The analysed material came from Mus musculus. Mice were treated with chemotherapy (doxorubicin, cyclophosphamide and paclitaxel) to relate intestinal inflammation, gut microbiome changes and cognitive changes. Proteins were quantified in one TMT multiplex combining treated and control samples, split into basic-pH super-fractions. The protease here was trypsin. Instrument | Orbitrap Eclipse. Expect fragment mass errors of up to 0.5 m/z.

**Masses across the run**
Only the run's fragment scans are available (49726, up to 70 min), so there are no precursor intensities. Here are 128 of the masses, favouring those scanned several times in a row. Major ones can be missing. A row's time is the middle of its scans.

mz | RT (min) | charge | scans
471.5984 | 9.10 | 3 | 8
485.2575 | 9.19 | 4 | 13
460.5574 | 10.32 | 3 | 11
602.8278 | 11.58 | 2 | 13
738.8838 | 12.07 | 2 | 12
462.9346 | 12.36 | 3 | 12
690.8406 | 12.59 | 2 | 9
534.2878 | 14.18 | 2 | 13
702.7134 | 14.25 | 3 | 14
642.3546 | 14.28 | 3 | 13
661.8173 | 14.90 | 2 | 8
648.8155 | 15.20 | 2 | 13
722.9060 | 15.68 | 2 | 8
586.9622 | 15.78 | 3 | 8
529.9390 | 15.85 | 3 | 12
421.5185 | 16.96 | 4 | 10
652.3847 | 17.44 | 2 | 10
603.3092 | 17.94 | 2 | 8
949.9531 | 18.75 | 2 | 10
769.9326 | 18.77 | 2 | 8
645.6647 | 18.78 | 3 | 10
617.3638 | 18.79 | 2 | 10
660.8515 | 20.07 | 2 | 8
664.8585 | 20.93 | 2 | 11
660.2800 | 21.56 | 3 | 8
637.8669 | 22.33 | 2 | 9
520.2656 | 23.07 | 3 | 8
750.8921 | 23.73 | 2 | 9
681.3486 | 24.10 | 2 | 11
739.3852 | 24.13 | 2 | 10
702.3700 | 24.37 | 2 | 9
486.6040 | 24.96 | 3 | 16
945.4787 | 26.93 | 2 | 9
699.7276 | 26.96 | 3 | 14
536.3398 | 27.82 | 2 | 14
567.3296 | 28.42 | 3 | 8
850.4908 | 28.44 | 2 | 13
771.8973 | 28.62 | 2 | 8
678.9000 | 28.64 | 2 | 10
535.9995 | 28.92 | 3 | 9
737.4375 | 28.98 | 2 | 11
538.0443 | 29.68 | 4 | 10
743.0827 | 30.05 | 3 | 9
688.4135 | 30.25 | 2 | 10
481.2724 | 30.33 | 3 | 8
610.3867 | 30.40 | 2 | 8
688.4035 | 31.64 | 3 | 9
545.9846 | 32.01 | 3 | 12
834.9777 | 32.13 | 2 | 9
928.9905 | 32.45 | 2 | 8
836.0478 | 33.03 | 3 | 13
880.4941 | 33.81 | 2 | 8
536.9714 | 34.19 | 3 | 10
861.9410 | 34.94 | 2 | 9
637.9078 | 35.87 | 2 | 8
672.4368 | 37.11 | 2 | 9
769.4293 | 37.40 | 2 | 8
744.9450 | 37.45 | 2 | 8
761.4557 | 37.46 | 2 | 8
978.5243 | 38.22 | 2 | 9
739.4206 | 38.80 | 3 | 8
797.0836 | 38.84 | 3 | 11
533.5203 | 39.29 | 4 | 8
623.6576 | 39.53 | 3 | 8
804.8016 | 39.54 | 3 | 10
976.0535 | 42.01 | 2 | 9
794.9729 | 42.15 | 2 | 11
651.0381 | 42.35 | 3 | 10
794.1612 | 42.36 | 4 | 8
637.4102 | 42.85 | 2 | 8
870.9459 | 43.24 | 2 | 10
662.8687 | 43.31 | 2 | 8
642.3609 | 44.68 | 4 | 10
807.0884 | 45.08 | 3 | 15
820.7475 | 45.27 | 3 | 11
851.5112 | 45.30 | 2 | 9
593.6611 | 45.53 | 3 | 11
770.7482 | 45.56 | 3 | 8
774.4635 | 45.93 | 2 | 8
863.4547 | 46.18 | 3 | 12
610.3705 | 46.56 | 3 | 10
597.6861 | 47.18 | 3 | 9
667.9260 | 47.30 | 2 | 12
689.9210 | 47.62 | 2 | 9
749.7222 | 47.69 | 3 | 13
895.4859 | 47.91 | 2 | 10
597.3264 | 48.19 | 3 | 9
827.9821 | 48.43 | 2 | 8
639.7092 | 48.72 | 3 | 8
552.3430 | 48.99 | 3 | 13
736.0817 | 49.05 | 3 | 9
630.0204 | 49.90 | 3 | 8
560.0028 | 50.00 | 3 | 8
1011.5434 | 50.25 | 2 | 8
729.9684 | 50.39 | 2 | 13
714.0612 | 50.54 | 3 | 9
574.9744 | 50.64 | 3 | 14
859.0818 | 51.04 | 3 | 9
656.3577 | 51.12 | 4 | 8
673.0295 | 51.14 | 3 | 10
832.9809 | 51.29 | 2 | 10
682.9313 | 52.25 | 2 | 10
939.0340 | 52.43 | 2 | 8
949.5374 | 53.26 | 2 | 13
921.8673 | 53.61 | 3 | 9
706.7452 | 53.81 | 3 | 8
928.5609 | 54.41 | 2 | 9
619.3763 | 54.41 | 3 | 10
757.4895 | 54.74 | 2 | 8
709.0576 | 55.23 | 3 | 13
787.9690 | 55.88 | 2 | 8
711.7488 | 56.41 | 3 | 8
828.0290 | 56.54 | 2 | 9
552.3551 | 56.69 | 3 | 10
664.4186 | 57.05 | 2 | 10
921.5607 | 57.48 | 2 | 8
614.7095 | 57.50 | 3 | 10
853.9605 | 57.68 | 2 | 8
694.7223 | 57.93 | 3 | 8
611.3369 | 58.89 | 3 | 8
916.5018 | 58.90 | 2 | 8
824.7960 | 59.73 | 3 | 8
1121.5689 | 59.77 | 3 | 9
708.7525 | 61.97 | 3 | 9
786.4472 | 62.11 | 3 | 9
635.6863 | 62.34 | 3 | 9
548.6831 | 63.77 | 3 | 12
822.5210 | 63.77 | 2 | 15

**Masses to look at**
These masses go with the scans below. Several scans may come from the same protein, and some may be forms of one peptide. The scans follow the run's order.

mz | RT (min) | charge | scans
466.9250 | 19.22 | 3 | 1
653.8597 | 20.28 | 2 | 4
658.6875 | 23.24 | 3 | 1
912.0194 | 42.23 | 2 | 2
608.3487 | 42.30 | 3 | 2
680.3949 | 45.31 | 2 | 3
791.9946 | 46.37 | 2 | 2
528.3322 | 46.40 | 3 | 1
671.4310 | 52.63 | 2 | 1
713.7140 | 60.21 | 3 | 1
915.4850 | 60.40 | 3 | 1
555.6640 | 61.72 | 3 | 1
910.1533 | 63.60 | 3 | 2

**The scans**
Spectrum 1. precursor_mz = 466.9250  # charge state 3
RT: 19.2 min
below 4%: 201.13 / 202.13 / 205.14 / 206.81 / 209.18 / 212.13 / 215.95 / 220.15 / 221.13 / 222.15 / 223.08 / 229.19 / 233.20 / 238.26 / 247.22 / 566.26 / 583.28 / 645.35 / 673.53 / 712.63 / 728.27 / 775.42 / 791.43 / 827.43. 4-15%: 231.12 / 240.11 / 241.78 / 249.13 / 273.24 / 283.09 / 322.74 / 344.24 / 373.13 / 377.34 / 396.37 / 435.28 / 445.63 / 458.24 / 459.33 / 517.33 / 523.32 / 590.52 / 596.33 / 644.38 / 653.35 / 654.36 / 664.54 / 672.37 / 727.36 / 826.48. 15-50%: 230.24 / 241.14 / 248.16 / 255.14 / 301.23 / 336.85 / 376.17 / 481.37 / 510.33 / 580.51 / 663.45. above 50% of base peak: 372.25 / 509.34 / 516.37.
Peak annotations: 509.34 is b(3); 372.25 is b(2); 255.14 is b(3)++; 376.17 is y(1); 481.37 is a(3); 580.51 is y(3); 336.85 is b(4)++; 301.23 is b(1); 510.33 is b(3) M+1; 373.13 is b(2) M+1; 344.24 is a(2); 672.37 is b(4); 273.24 is a(1); 377.34 is y(1) M+1; 727.36 is y(4); 523.32 is y(2); 673.53 is b(4) M+1; 728.27 is y(4) M+1
Hits: {"(tmt)-AAHYFGM(ox)K(tmt)": 0.99}
From: Sphingosine-1-phosphate lyase 1 (Sgpl1, Q8R0X7)

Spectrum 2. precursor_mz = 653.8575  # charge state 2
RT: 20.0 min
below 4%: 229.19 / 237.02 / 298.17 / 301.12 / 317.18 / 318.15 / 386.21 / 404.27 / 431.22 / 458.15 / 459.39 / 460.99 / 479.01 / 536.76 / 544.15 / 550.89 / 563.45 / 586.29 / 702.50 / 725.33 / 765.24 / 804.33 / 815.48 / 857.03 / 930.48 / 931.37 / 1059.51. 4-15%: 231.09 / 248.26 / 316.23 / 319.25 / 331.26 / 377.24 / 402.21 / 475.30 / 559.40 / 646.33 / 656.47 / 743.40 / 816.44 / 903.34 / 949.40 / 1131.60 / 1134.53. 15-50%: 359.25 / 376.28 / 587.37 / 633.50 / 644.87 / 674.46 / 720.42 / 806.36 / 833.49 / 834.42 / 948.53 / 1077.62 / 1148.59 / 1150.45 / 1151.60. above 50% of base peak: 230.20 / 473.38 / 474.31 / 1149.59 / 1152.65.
Peak annotations: 473.38 is y(2); 834.42 is b(5); 833.49 is y(5); 587.37 is b(3); 720.42 is y(4); 674.46 is b(4); 359.25 is b(1); 948.53 is y(6); 633.50 is y(3); 644.87 is precursor-H2O++; 376.28 is y(1); 331.26 is a(1); 816.44 is b(5)-H2O or y(5)-NH3; 656.47 is b(4)-H2O; 949.40 is y(6) M+1; 559.40 is a(3); 377.24 is y(1) M+1; 815.48 is y(5)-H2O; 702.50 is y(4)-H2O; 930.48 is y(6)-H2O
Hits: {"(tmt)-EDLSC(cam)PK(tmt)": 0.99}
From: Complement C4-B (C4b, P01029) (or a close relative)

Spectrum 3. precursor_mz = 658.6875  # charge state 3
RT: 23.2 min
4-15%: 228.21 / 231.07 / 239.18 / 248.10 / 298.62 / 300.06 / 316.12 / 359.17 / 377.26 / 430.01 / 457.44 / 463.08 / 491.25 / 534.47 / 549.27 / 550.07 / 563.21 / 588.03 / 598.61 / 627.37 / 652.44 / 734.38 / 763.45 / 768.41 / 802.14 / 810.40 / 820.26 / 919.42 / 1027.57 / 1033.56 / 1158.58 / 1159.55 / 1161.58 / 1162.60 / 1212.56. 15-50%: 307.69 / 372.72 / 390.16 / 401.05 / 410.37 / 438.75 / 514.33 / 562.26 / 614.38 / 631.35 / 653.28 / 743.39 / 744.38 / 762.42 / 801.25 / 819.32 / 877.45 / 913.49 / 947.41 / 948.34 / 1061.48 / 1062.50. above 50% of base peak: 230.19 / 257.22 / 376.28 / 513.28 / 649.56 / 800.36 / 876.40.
Peak annotations: 376.28 is y(1); 800.36 is y(5); 876.40 is b(7); 513.28 is y(2); 257.22 is y(2)++; 1061.48 is b(9); 614.38 is y(3); 947.41 is b(8); 410.37 is b(6)++; 762.42 is b(5); 307.69 is y(3)++; 562.26 is b(3); 819.32 is b(6); 1062.50 is b(9) M+1; 877.45 is b(7) M+1; 801.25 is y(5) M+1; 631.35 is b(4)-H2O; 948.34 is b(8) M+1; 438.75 is b(7)++; 390.16 is b(1); 913.49 is y(6); 744.38 is b(5)-H2O; 743.39 is y(4); 457.44 is y(6)++; 377.26 is y(1) M+1; 588.03 is b(10)++; 359.17 is y(1)-NH3; 763.45 is b(5) M+1; 491.25 is b(2); 563.21 is b(3) M+1; 1027.57 is y(7); 734.38 is a(5); 1212.56 is y(10); 820.26 is b(6) M+1
Hits: {"(tmt)-C(cam)TASLGGANLGETHK(tmt)": 0.99}
From: CUB and zona pellucida-like domain-containing protein 1 (Cuzd1, P70412)

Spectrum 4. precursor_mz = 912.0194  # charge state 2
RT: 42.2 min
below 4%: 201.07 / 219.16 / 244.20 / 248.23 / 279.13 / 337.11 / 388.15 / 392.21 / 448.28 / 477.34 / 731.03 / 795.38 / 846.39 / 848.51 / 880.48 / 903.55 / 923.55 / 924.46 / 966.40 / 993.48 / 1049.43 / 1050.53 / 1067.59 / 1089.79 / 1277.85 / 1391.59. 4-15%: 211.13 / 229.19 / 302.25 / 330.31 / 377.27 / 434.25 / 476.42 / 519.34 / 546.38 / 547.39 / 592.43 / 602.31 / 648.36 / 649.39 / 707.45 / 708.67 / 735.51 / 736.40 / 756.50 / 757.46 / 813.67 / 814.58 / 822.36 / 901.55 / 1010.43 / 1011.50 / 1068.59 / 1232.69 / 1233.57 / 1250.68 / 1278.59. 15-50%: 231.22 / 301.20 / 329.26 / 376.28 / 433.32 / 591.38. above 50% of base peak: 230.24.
Peak annotations: 329.26 is b(1); 301.20 is a(1); 591.38 is b(3); 433.32 is y(2); 376.28 is y(1); 592.43 is b(3) M+1; 546.38 is y(3); 813.67 is y(6); 476.42 is b(2); 648.36 is b(4); 756.50 is y(5); 547.39 is y(3) M+1; 735.51 is b(5); 1232.69 is y(11); 822.36 is b(6); 707.45 is a(5); 377.27 is y(1) M+1; 1010.43 is b(8); 448.28 is a(2); 1067.59 is b(9); 477.34 is b(2) M+1; 923.55 is b(7); 1049.43 is b(9)-H2O
Hits: {"(tmt)-VFDGSSTSGPLLGK(tmt)": 0.99}
From: CUB and zona pellucida-like domain-containing protein 1 (Cuzd1, P70412)

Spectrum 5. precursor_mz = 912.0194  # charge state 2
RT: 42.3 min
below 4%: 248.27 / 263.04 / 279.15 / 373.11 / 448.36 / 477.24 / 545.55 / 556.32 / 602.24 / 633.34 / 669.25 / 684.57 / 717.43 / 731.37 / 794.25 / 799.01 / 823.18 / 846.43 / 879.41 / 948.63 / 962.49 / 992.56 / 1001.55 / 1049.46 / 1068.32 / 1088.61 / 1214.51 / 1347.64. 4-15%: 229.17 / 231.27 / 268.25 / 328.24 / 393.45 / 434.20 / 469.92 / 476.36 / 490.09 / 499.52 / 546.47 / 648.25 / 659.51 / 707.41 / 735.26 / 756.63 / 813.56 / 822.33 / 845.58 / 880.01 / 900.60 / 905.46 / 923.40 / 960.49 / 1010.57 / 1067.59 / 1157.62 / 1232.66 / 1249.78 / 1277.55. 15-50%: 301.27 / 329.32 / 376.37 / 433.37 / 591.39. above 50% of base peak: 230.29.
Same precursor as scan 4 and at about the same time. The peaks in common include scan 4's b(8), b(9), y(1), y(2), y(3), y(5), y(6) and y(11).
Peak annotations: 591.39 is b(3); 301.27 is a(1); 433.37 is y(2); 329.32 is b(1); 376.37 is y(1); 1067.59 is b(9); 813.56 is y(6); 476.36 is b(2); 735.26 is b(5); 546.47 is y(3); 756.63 is y(5); 822.33 is b(6); 659.51 is y(4); 900.60 is y(7); 648.25 is b(4); 923.40 is b(7); 1010.57 is b(8); 707.41 is a(5); 1232.66 is y(11); 905.46 is b(7)-H2O; 434.20 is y(2) M+1; 1088.61 is y(9); 448.36 is a(2); 477.24 is b(2) M+1; 823.18 is b(6) M+1; 992.56 is b(8)-H2O; 717.43 is b(5)-H2O
Hits: {"(tmt)-VFDGSSTSGPLLGK(tmt)": 0.99}
From: CUB and zona pellucida-like domain-containing protein 1 (Cuzd1, P70412)

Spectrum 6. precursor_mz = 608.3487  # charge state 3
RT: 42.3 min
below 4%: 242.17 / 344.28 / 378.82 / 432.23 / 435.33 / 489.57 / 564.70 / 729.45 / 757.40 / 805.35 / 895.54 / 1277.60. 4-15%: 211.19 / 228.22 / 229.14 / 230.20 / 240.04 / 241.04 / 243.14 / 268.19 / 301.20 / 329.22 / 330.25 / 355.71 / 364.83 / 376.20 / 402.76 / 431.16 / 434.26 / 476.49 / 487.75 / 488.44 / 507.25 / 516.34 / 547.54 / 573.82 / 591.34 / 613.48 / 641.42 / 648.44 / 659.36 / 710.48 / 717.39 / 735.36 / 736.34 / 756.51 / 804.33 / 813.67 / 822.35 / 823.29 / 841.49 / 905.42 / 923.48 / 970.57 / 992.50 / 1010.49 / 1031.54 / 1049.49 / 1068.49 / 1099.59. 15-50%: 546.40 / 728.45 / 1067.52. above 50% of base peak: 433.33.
The same neutral mass as scan 4, at another charge and at about the same time. The peaks in common include that scan's b(7), b(8), b(9), y(1), y(2), y(3), y(5) and y(6).
Peak annotations: 433.33 is y(2); 546.40 is y(3); 1067.52 is b(9); 376.20 is y(1); 641.42 is y(4)-H2O; 591.34 is b(3); 434.26 is y(2) M+1; 735.36 is b(5); 756.51 is y(5); 648.44 is b(4); 1010.49 is b(8); 1068.49 is b(9) M+1; 659.36 is y(4); 813.67 is y(6); 822.35 is b(6); 804.33 is b(6)-H2O; 547.54 is y(3) M+1; 329.22 is b(1); 992.50 is b(8)-H2O; 717.39 is b(5)-H2O; 1049.49 is b(9)-H2O; 823.29 is b(6) M+1; 923.48 is b(7); 736.34 is b(5) M+1; 573.82 is b(10)-H2O++; 905.42 is b(7)-H2O; 301.20 is a(1); 378.82 is y(5)++; 757.40 is y(5) M+1; 805.35 is b(6)-H2O M+1; 1277.60 is b(11)
Hits: {"(tmt)-VFDGSSTSGPLLGK(tmt)": 0.99}
From: CUB and zona pellucida-like domain-containing protein 1 (Cuzd1, P70412)

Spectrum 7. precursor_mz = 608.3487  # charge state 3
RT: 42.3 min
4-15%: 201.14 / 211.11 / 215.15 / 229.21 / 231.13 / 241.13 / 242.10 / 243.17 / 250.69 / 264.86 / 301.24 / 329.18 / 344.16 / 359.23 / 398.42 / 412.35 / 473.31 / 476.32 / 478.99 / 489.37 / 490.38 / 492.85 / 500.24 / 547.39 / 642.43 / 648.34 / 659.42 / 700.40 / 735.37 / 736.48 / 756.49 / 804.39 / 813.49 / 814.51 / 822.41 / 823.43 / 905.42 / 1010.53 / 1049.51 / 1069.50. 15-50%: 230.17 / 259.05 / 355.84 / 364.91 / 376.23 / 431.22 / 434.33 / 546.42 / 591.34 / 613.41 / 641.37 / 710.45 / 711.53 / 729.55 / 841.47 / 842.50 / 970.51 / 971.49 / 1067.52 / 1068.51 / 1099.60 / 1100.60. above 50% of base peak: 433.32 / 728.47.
Same precursor as scan 6 and at about the same time. The peaks in common include scan 6's b(8), b(9), y(1), y(2), y(3), y(4), y(5) and y(6).
Peak annotations: 433.32 is y(2); 546.42 is y(3); 641.37 is y(4)-H2O; 434.33 is y(2) M+1; 1067.52 is b(9); 376.23 is y(1); 591.34 is b(3); 1068.51 is b(9) M+1; 735.37 is b(5); 547.39 is y(3) M+1; 648.34 is b(4); 813.49 is y(6); 329.18 is b(1); 756.49 is y(5); 659.42 is y(4); 804.39 is b(6)-H2O; 822.41 is b(6); 301.24 is a(1); 359.23 is y(1)-NH3; 476.32 is b(2); 1049.51 is b(9)-H2O; 1010.53 is b(8); 905.42 is b(7)-H2O
Hits: {"(tmt)-VFDGSSTSGPLLGK(tmt)": 0.99}
From: CUB and zona pellucida-like domain-containing protein 1 (Cuzd1, P70412)

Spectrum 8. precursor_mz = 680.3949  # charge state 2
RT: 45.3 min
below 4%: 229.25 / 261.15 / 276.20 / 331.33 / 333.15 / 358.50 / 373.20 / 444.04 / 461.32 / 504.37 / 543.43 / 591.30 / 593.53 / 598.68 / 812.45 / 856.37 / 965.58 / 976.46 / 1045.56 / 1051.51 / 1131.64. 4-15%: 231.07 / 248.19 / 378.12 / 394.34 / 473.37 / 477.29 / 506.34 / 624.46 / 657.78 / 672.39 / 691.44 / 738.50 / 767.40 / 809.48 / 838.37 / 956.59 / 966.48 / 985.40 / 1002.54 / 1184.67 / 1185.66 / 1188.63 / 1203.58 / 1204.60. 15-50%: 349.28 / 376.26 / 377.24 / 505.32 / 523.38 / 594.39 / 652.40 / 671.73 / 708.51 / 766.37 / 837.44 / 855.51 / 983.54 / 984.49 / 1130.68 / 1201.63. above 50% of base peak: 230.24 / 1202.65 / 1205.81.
Peak annotations: 377.24 is b(1); 505.32 is b(2); 376.26 is y(1); 766.37 is b(4); 855.51 is y(5); 523.38 is y(2); 837.44 is b(5); 708.51 is y(4); 349.28 is a(1); 671.73 is precursor-H2O++; 983.54 is y(6); 594.39 is y(3); 652.40 is b(3); 624.46 is a(3); 809.48 is a(5); 477.29 is a(2); 966.48 is b(6)-H2O or y(6)-NH3; 767.40 is b(4) M+1; 956.59 is a(6); 738.50 is a(4); 691.44 is y(4)-NH3; 378.12 is b(1) M+1; 856.37 is y(5) M+1; 965.58 is y(6)-H2O
Hits: {"(tmt)-FQFNAFK(tmt)": 0.99}
From: CUB and zona pellucida-like domain-containing protein 1 (Cuzd1, P70412)

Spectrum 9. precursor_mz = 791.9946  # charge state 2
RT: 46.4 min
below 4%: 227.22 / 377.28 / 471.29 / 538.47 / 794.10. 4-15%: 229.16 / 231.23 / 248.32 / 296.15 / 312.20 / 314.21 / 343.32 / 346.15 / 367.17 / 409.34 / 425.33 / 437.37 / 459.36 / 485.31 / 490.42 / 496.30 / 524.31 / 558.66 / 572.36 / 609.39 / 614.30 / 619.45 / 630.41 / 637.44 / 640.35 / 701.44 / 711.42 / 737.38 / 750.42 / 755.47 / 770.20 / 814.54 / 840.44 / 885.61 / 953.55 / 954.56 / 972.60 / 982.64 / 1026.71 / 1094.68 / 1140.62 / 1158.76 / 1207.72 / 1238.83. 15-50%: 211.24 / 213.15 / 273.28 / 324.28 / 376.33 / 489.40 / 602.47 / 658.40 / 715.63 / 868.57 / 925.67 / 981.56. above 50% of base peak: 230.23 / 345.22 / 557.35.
Peak annotations: 345.22 is b(1); 557.35 is b(3); 376.33 is y(1); 489.40 is y(2); 658.40 is b(4); 868.57 is b(6); 715.63 is y(4); 602.47 is y(3); 981.56 is b(7); 925.67 is y(6); 1238.83 is y(9); 1026.71 is y(7); 1094.68 is b(8); 640.35 is b(4)-H2O; 630.41 is a(4); 755.47 is b(5); 737.38 is b(5)-H2O; 953.55 is a(7); 490.42 is y(2) M+1; 982.64 is b(7) M+1; 1207.72 is b(9); 471.29 is y(2)-H2O; 377.28 is y(1) M+1
Hits: {"(tmt)-DPDTPILIIK(tmt)": 0.99}
From: Advillin (Avil, O88398)

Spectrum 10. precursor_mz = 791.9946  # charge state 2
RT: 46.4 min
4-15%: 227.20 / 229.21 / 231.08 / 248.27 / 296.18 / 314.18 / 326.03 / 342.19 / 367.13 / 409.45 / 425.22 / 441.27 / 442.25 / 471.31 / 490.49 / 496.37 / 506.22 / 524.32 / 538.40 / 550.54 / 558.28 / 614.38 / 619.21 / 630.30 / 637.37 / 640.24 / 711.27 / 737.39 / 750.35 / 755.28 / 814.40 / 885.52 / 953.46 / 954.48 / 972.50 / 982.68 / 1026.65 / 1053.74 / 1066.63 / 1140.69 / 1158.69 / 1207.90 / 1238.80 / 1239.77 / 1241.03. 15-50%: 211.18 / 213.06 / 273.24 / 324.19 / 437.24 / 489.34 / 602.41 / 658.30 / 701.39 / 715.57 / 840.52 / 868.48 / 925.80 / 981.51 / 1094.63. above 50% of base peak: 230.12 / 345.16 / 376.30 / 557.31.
Same precursor as scan 9 and at about the same time. Recurring here: scan 9's b(8), y(1), y(2), y(3), y(4), y(6), y(7) and y(9).
Peak annotations: 345.16 is b(1); 557.31 is b(3); 376.30 is y(1); 489.34 is y(2); 602.41 is y(3); 981.51 is b(7); 925.80 is y(6); 868.48 is b(6); 715.57 is y(4); 658.30 is b(4); 1094.63 is b(8); 1238.80 is y(9); 1026.65 is y(7); 640.24 is b(4)-H2O; 982.68 is b(7) M+1; 425.22 is b(2)-NH3; 630.30 is a(4); 558.28 is b(3) M+1; 490.49 is y(2) M+1; 953.46 is a(7); 442.25 is b(2); 471.31 is y(2)-H2O; 1239.77 is y(9) M+1; 755.28 is b(5); 737.39 is b(5)-H2O; 1066.63 is a(8)
Hits: {"(tmt)-DPDTPILIIK(tmt)": 0.99}
From: Advillin (Avil, O88398)

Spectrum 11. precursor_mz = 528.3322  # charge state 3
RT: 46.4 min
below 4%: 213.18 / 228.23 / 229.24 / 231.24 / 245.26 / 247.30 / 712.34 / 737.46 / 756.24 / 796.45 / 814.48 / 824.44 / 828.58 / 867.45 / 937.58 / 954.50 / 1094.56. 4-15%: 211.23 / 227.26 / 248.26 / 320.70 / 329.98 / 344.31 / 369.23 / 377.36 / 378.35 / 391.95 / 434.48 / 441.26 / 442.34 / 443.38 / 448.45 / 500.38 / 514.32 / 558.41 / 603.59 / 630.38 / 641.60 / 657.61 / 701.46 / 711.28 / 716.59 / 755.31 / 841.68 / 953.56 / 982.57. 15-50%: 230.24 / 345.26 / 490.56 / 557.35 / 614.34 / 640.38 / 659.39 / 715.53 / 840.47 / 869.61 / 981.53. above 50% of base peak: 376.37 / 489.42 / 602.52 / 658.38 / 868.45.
Same neutral mass as scan 9, at another charge and at about the same time. Shared peaks include scan 9's b(4), b(5), b(6), b(7), y(1), y(2), y(3) and y(4).
Peak annotations: 489.42 is y(2); 658.38 is b(4); 376.37 is y(1); 602.52 is y(3); 868.45 is b(6); 640.38 is b(4)-H2O; 557.35 is b(3); 715.53 is y(4); 869.61 is b(6) M+1; 345.26 is b(1); 490.56 is y(2) M+1; 981.53 is b(7); 659.39 is b(4) M+1; 377.36 is y(1) M+1; 603.59 is y(3) M+1; 369.23 is b(5)-H2O++; 982.57 is b(7) M+1; 514.32 is y(7)++; 329.98 is b(4)++; 716.59 is y(4) M+1; 558.41 is b(3) M+1; 630.38 is a(4); 755.31 is b(5); 442.34 is b(2); 737.46 is b(5)-H2O; 828.58 is y(5); 756.24 is b(5) M+1
Hits: {"(tmt)-DPDTPILIIK(tmt)": 0.99}
From: Advillin (Avil, O88398)

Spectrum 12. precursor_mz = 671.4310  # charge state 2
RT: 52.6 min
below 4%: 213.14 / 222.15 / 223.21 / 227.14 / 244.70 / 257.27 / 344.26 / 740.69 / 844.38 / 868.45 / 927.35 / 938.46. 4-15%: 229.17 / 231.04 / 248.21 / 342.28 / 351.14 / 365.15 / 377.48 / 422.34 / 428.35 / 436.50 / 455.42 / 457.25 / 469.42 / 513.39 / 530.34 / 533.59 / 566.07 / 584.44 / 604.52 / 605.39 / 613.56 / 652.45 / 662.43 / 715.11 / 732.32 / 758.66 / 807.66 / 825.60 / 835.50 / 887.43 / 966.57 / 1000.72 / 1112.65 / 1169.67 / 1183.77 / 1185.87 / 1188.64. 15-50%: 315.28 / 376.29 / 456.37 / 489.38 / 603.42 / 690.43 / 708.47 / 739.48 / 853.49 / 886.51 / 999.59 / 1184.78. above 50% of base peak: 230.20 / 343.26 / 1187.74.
Peak annotations: 343.26 is b(1); 376.29 is y(1); 999.59 is y(6); 886.51 is y(5); 315.28 is a(1); 456.37 is b(2); 603.42 is b(3); 690.43 is b(4); 739.48 is y(4); 489.38 is y(2); 853.49 is b(5); 652.45 is y(3); 825.60 is a(5); 377.48 is y(1) M+1; 835.50 is b(5)-H2O; 966.57 is b(6); 887.43 is y(5) M+1; 428.35 is a(2); 604.52 is b(3) M+1; 1000.72 is y(6) M+1; 457.25 is b(2) M+1; 868.45 is y(5)-H2O
Hits: {"(tmt)-IIFSYIK(tmt)": 0.99}
From: CUB and zona pellucida-like domain-containing protein 1 (Cuzd1, P70412)

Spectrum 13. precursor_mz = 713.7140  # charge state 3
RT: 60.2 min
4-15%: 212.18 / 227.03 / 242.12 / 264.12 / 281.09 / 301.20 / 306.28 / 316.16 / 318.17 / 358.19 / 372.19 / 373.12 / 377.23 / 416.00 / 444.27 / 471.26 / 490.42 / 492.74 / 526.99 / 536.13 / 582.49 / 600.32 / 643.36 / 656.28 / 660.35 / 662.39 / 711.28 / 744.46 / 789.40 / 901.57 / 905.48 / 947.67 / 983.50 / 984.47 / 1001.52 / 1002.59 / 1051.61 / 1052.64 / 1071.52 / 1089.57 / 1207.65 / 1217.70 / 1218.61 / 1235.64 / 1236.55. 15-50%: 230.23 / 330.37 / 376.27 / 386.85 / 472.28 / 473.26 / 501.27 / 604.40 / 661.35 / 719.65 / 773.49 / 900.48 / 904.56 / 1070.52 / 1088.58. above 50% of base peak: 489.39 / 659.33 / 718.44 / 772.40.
Peak annotations: 718.44 is y(5); 659.33 is b(3); 772.40 is b(4); 489.39 is y(2); 376.27 is y(1); 473.26 is b(2); 904.56 is y(6); 661.35 is y(4); 900.48 is b(5); 1070.52 is b(7)-H2O; 472.28 is y(2)-NH3; 773.49 is b(4) M+1; 386.85 is b(4)++; 501.27 is b(6)++; 330.37 is b(3)++ or a(1); 1088.58 is b(7); 604.40 is y(3); 1001.52 is b(6); 905.48 is y(6) M+1; 471.26 is y(2)-H2O; 1235.64 is b(8); 660.35 is b(3) M+1; 1071.52 is b(7)-H2O M+1; 711.28 is b(9)++; 901.57 is b(5) M+1; 490.42 is y(2) M+1; 643.36 is y(4)-H2O; 1051.61 is y(7); 1089.57 is b(7) M+1; 662.39 is y(4) M+1; 358.19 is b(1); 377.23 is y(1) M+1; 744.46 is a(4); 983.50 is b(6)-H2O; 1236.55 is b(8) M+1; 1002.59 is b(6) M+1
Hits: {"(tmt)-QDWLQTSFWGGDLK(tmt)": 0.99}
From: Dipeptidyl peptidase 2 (Dpp7, Q9ET22)

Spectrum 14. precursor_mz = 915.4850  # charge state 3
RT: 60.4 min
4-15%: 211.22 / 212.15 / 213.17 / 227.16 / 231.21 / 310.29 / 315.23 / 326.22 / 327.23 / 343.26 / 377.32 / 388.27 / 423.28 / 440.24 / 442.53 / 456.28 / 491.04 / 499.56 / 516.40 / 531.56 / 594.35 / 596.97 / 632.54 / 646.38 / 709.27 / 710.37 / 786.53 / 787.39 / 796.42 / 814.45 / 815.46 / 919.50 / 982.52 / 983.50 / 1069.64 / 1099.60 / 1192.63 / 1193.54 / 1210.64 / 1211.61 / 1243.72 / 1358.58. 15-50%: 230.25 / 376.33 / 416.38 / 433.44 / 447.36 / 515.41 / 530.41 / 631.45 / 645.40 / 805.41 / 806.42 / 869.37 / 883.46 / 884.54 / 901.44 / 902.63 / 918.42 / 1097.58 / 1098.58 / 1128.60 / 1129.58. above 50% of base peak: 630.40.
Peak annotations: 630.40 is b(3); 901.44 is b(6); 883.46 is b(6)-H2O; 1097.58 is b(8); 631.45 is b(3) M+1; 376.33 is y(1); 902.63 is b(6) M+1; 884.54 is b(6)-H2O M+1; 1098.58 is b(8) M+1; 447.36 is y(2); 869.37 is y(5); 515.41 is b(2); 416.38 is b(1); 982.52 is y(6); 594.35 is y(3); 1210.64 is b(9); 814.45 is b(5); 1069.64 is a(8); 1192.63 is y(8); 1211.61 is b(9) M+1; 709.27 is y(4); 1193.54 is y(8) M+1; 796.42 is b(5)-H2O; 786.53 is a(5); 596.97 is y(8)++; 983.50 is y(6) M+1; 516.40 is b(2) M+1; 388.27 is a(1); 377.32 is y(1) M+1; 710.37 is y(4) M+1
Hits: {"(tmt)-WVDPSSPVLLNDPILC(cam)DM(ox)AK(tmt)": 0.99}
From: Aldo-keto reductase family 1, member C19 (Akr1c19, G3X9Y6)

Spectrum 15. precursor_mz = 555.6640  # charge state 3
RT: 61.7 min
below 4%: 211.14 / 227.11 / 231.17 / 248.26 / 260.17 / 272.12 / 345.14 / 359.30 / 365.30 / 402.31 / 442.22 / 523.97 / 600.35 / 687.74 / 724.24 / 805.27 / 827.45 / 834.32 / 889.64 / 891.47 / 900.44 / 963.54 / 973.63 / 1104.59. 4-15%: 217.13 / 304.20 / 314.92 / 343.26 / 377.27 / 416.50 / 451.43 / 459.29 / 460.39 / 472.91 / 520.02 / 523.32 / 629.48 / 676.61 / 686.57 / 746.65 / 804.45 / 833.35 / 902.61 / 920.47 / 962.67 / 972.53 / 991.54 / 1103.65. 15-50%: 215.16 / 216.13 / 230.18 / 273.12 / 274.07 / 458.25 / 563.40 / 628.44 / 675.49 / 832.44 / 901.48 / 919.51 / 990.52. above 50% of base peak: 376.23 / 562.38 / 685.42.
Peak annotations: 562.38 is y(2); 685.42 is b(5); 376.23 is y(1); 628.44 is b(4); 901.48 is b(7)-H2O; 990.52 is b(8); 675.49 is y(3); 563.40 is y(2) M+1; 919.51 is b(7); 832.44 is b(6); 458.25 is b(2); 451.43 is b(7)-H2O++; 686.57 is b(5) M+1; 902.61 is b(7)-H2O M+1; 972.53 is b(8)-H2O; 833.35 is b(6) M+1; 343.26 is b(1); 991.54 is b(8) M+1; 629.48 is b(4) M+1; 377.27 is y(1) M+1; 314.92 is b(4)++; 460.39 is b(7)++; 676.61 is y(3) M+1; 1103.65 is b(9); 920.47 is b(7) M+1; 459.29 is b(2) M+1; 600.35 is a(4); 1104.59 is b(9) M+1; 973.63 is b(8)-H2O M+1; 359.30 is y(1)-NH3
Hits: {"(tmt)-IDVAGFSALWK(tmt)": 0.99}
From: Peflin (Pef1, Q8BFY6)

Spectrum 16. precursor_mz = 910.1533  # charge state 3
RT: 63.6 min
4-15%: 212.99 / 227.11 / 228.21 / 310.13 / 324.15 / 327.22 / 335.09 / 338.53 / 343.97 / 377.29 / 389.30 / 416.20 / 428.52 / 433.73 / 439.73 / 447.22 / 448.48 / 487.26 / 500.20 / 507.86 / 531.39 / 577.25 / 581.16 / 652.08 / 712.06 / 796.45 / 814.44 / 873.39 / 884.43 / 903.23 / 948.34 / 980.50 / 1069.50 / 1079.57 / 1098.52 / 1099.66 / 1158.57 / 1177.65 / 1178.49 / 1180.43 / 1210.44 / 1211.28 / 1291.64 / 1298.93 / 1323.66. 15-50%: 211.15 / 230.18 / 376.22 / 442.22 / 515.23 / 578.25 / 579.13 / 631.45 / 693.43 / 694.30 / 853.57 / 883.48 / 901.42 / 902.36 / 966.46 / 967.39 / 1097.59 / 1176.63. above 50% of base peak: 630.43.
Against scan 14, the neutral mass is about 16.00 Da lighter. Recurring here: that scan's b(1), b(2), b(3), b(5), b(6), b(8), y(1) and y(2). Shifted by that mass: that scan's y(3) to 578.25, y(4) to 693.43, y(5) to 853.57, y(6) to 966.46, y(8) to 1176.63.
Peak annotations: 630.43 is b(3); 901.42 is b(6); 376.22 is y(1); 883.48 is b(6)-H2O; 902.36 is b(6) M+1; 631.45 is b(3) M+1; 966.46 is y(6); 515.23 is b(2); 853.57 is y(5); 578.25 is y(3); 693.43 is y(4); 1097.59 is b(8); 1176.63 is y(8); 967.39 is y(6) M+1; 416.20 is b(1); 1177.65 is y(8) M+1; 1098.52 is b(8) M+1; 447.22 is y(2); 796.45 is b(5)-H2O; 1069.50 is a(8); 377.29 is y(1) M+1; 814.44 is b(5); 884.43 is b(6)-H2O M+1; 487.26 is a(2); 1323.66 is b(10); 1291.64 is y(9); 1158.57 is y(8)-H2O; 980.50 is b(7)-H2O
Hits: {"(tmt)-WVDPSSPVLLNDPILC(cam)DMAK(tmt)": 0.99}
From: Aldo-keto reductase family 1, member C19 (Akr1c19, G3X9Y6)

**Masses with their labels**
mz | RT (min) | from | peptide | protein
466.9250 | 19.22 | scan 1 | (tmt)-AAHYFGM(ox)K(tmt) | Sgpl1
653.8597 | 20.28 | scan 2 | (tmt)-EDLSC(cam)PK(tmt) | C4b (or a close relative)
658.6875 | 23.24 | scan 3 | (tmt)-C(cam)TASLGGANLGETHK(tmt) | Cuzd1
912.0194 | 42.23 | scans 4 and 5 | (tmt)-VFDGSSTSGPLLGK(tmt) | Cuzd1
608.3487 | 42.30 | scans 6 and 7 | (tmt)-VFDGSSTSGPLLGK(tmt) | Cuzd1
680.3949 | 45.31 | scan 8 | (tmt)-FQFNAFK(tmt) | Cuzd1
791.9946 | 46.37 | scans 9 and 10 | (tmt)-DPDTPILIIK(tmt) | Avil
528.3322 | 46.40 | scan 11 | (tmt)-DPDTPILIIK(tmt) | Avil
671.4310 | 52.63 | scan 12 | (tmt)-IIFSYIK(tmt) | Cuzd1
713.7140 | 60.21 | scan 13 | (tmt)-QDWLQTSFWGGDLK(tmt) | Dpp7
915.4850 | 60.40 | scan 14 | (tmt)-WVDPSSPVLLNDPILC(cam)DM(ox)AK(tmt) | Akr1c19
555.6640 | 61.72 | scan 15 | (tmt)-IDVAGFSALWK(tmt) | Pef1
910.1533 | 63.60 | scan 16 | (tmt)-WVDPSSPVLLNDPILC(cam)DMAK(tmt) | Akr1c19

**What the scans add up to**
- Scans 3, 4, 5, 6, 7, 8 and 12: 4 peptides of CUB and zona pellucida-like domain-containing protein 1 (Cuzd1, P70412). These scans cover residues 32-46, 72-78, 92-105 and 480-486 of its 607 residues.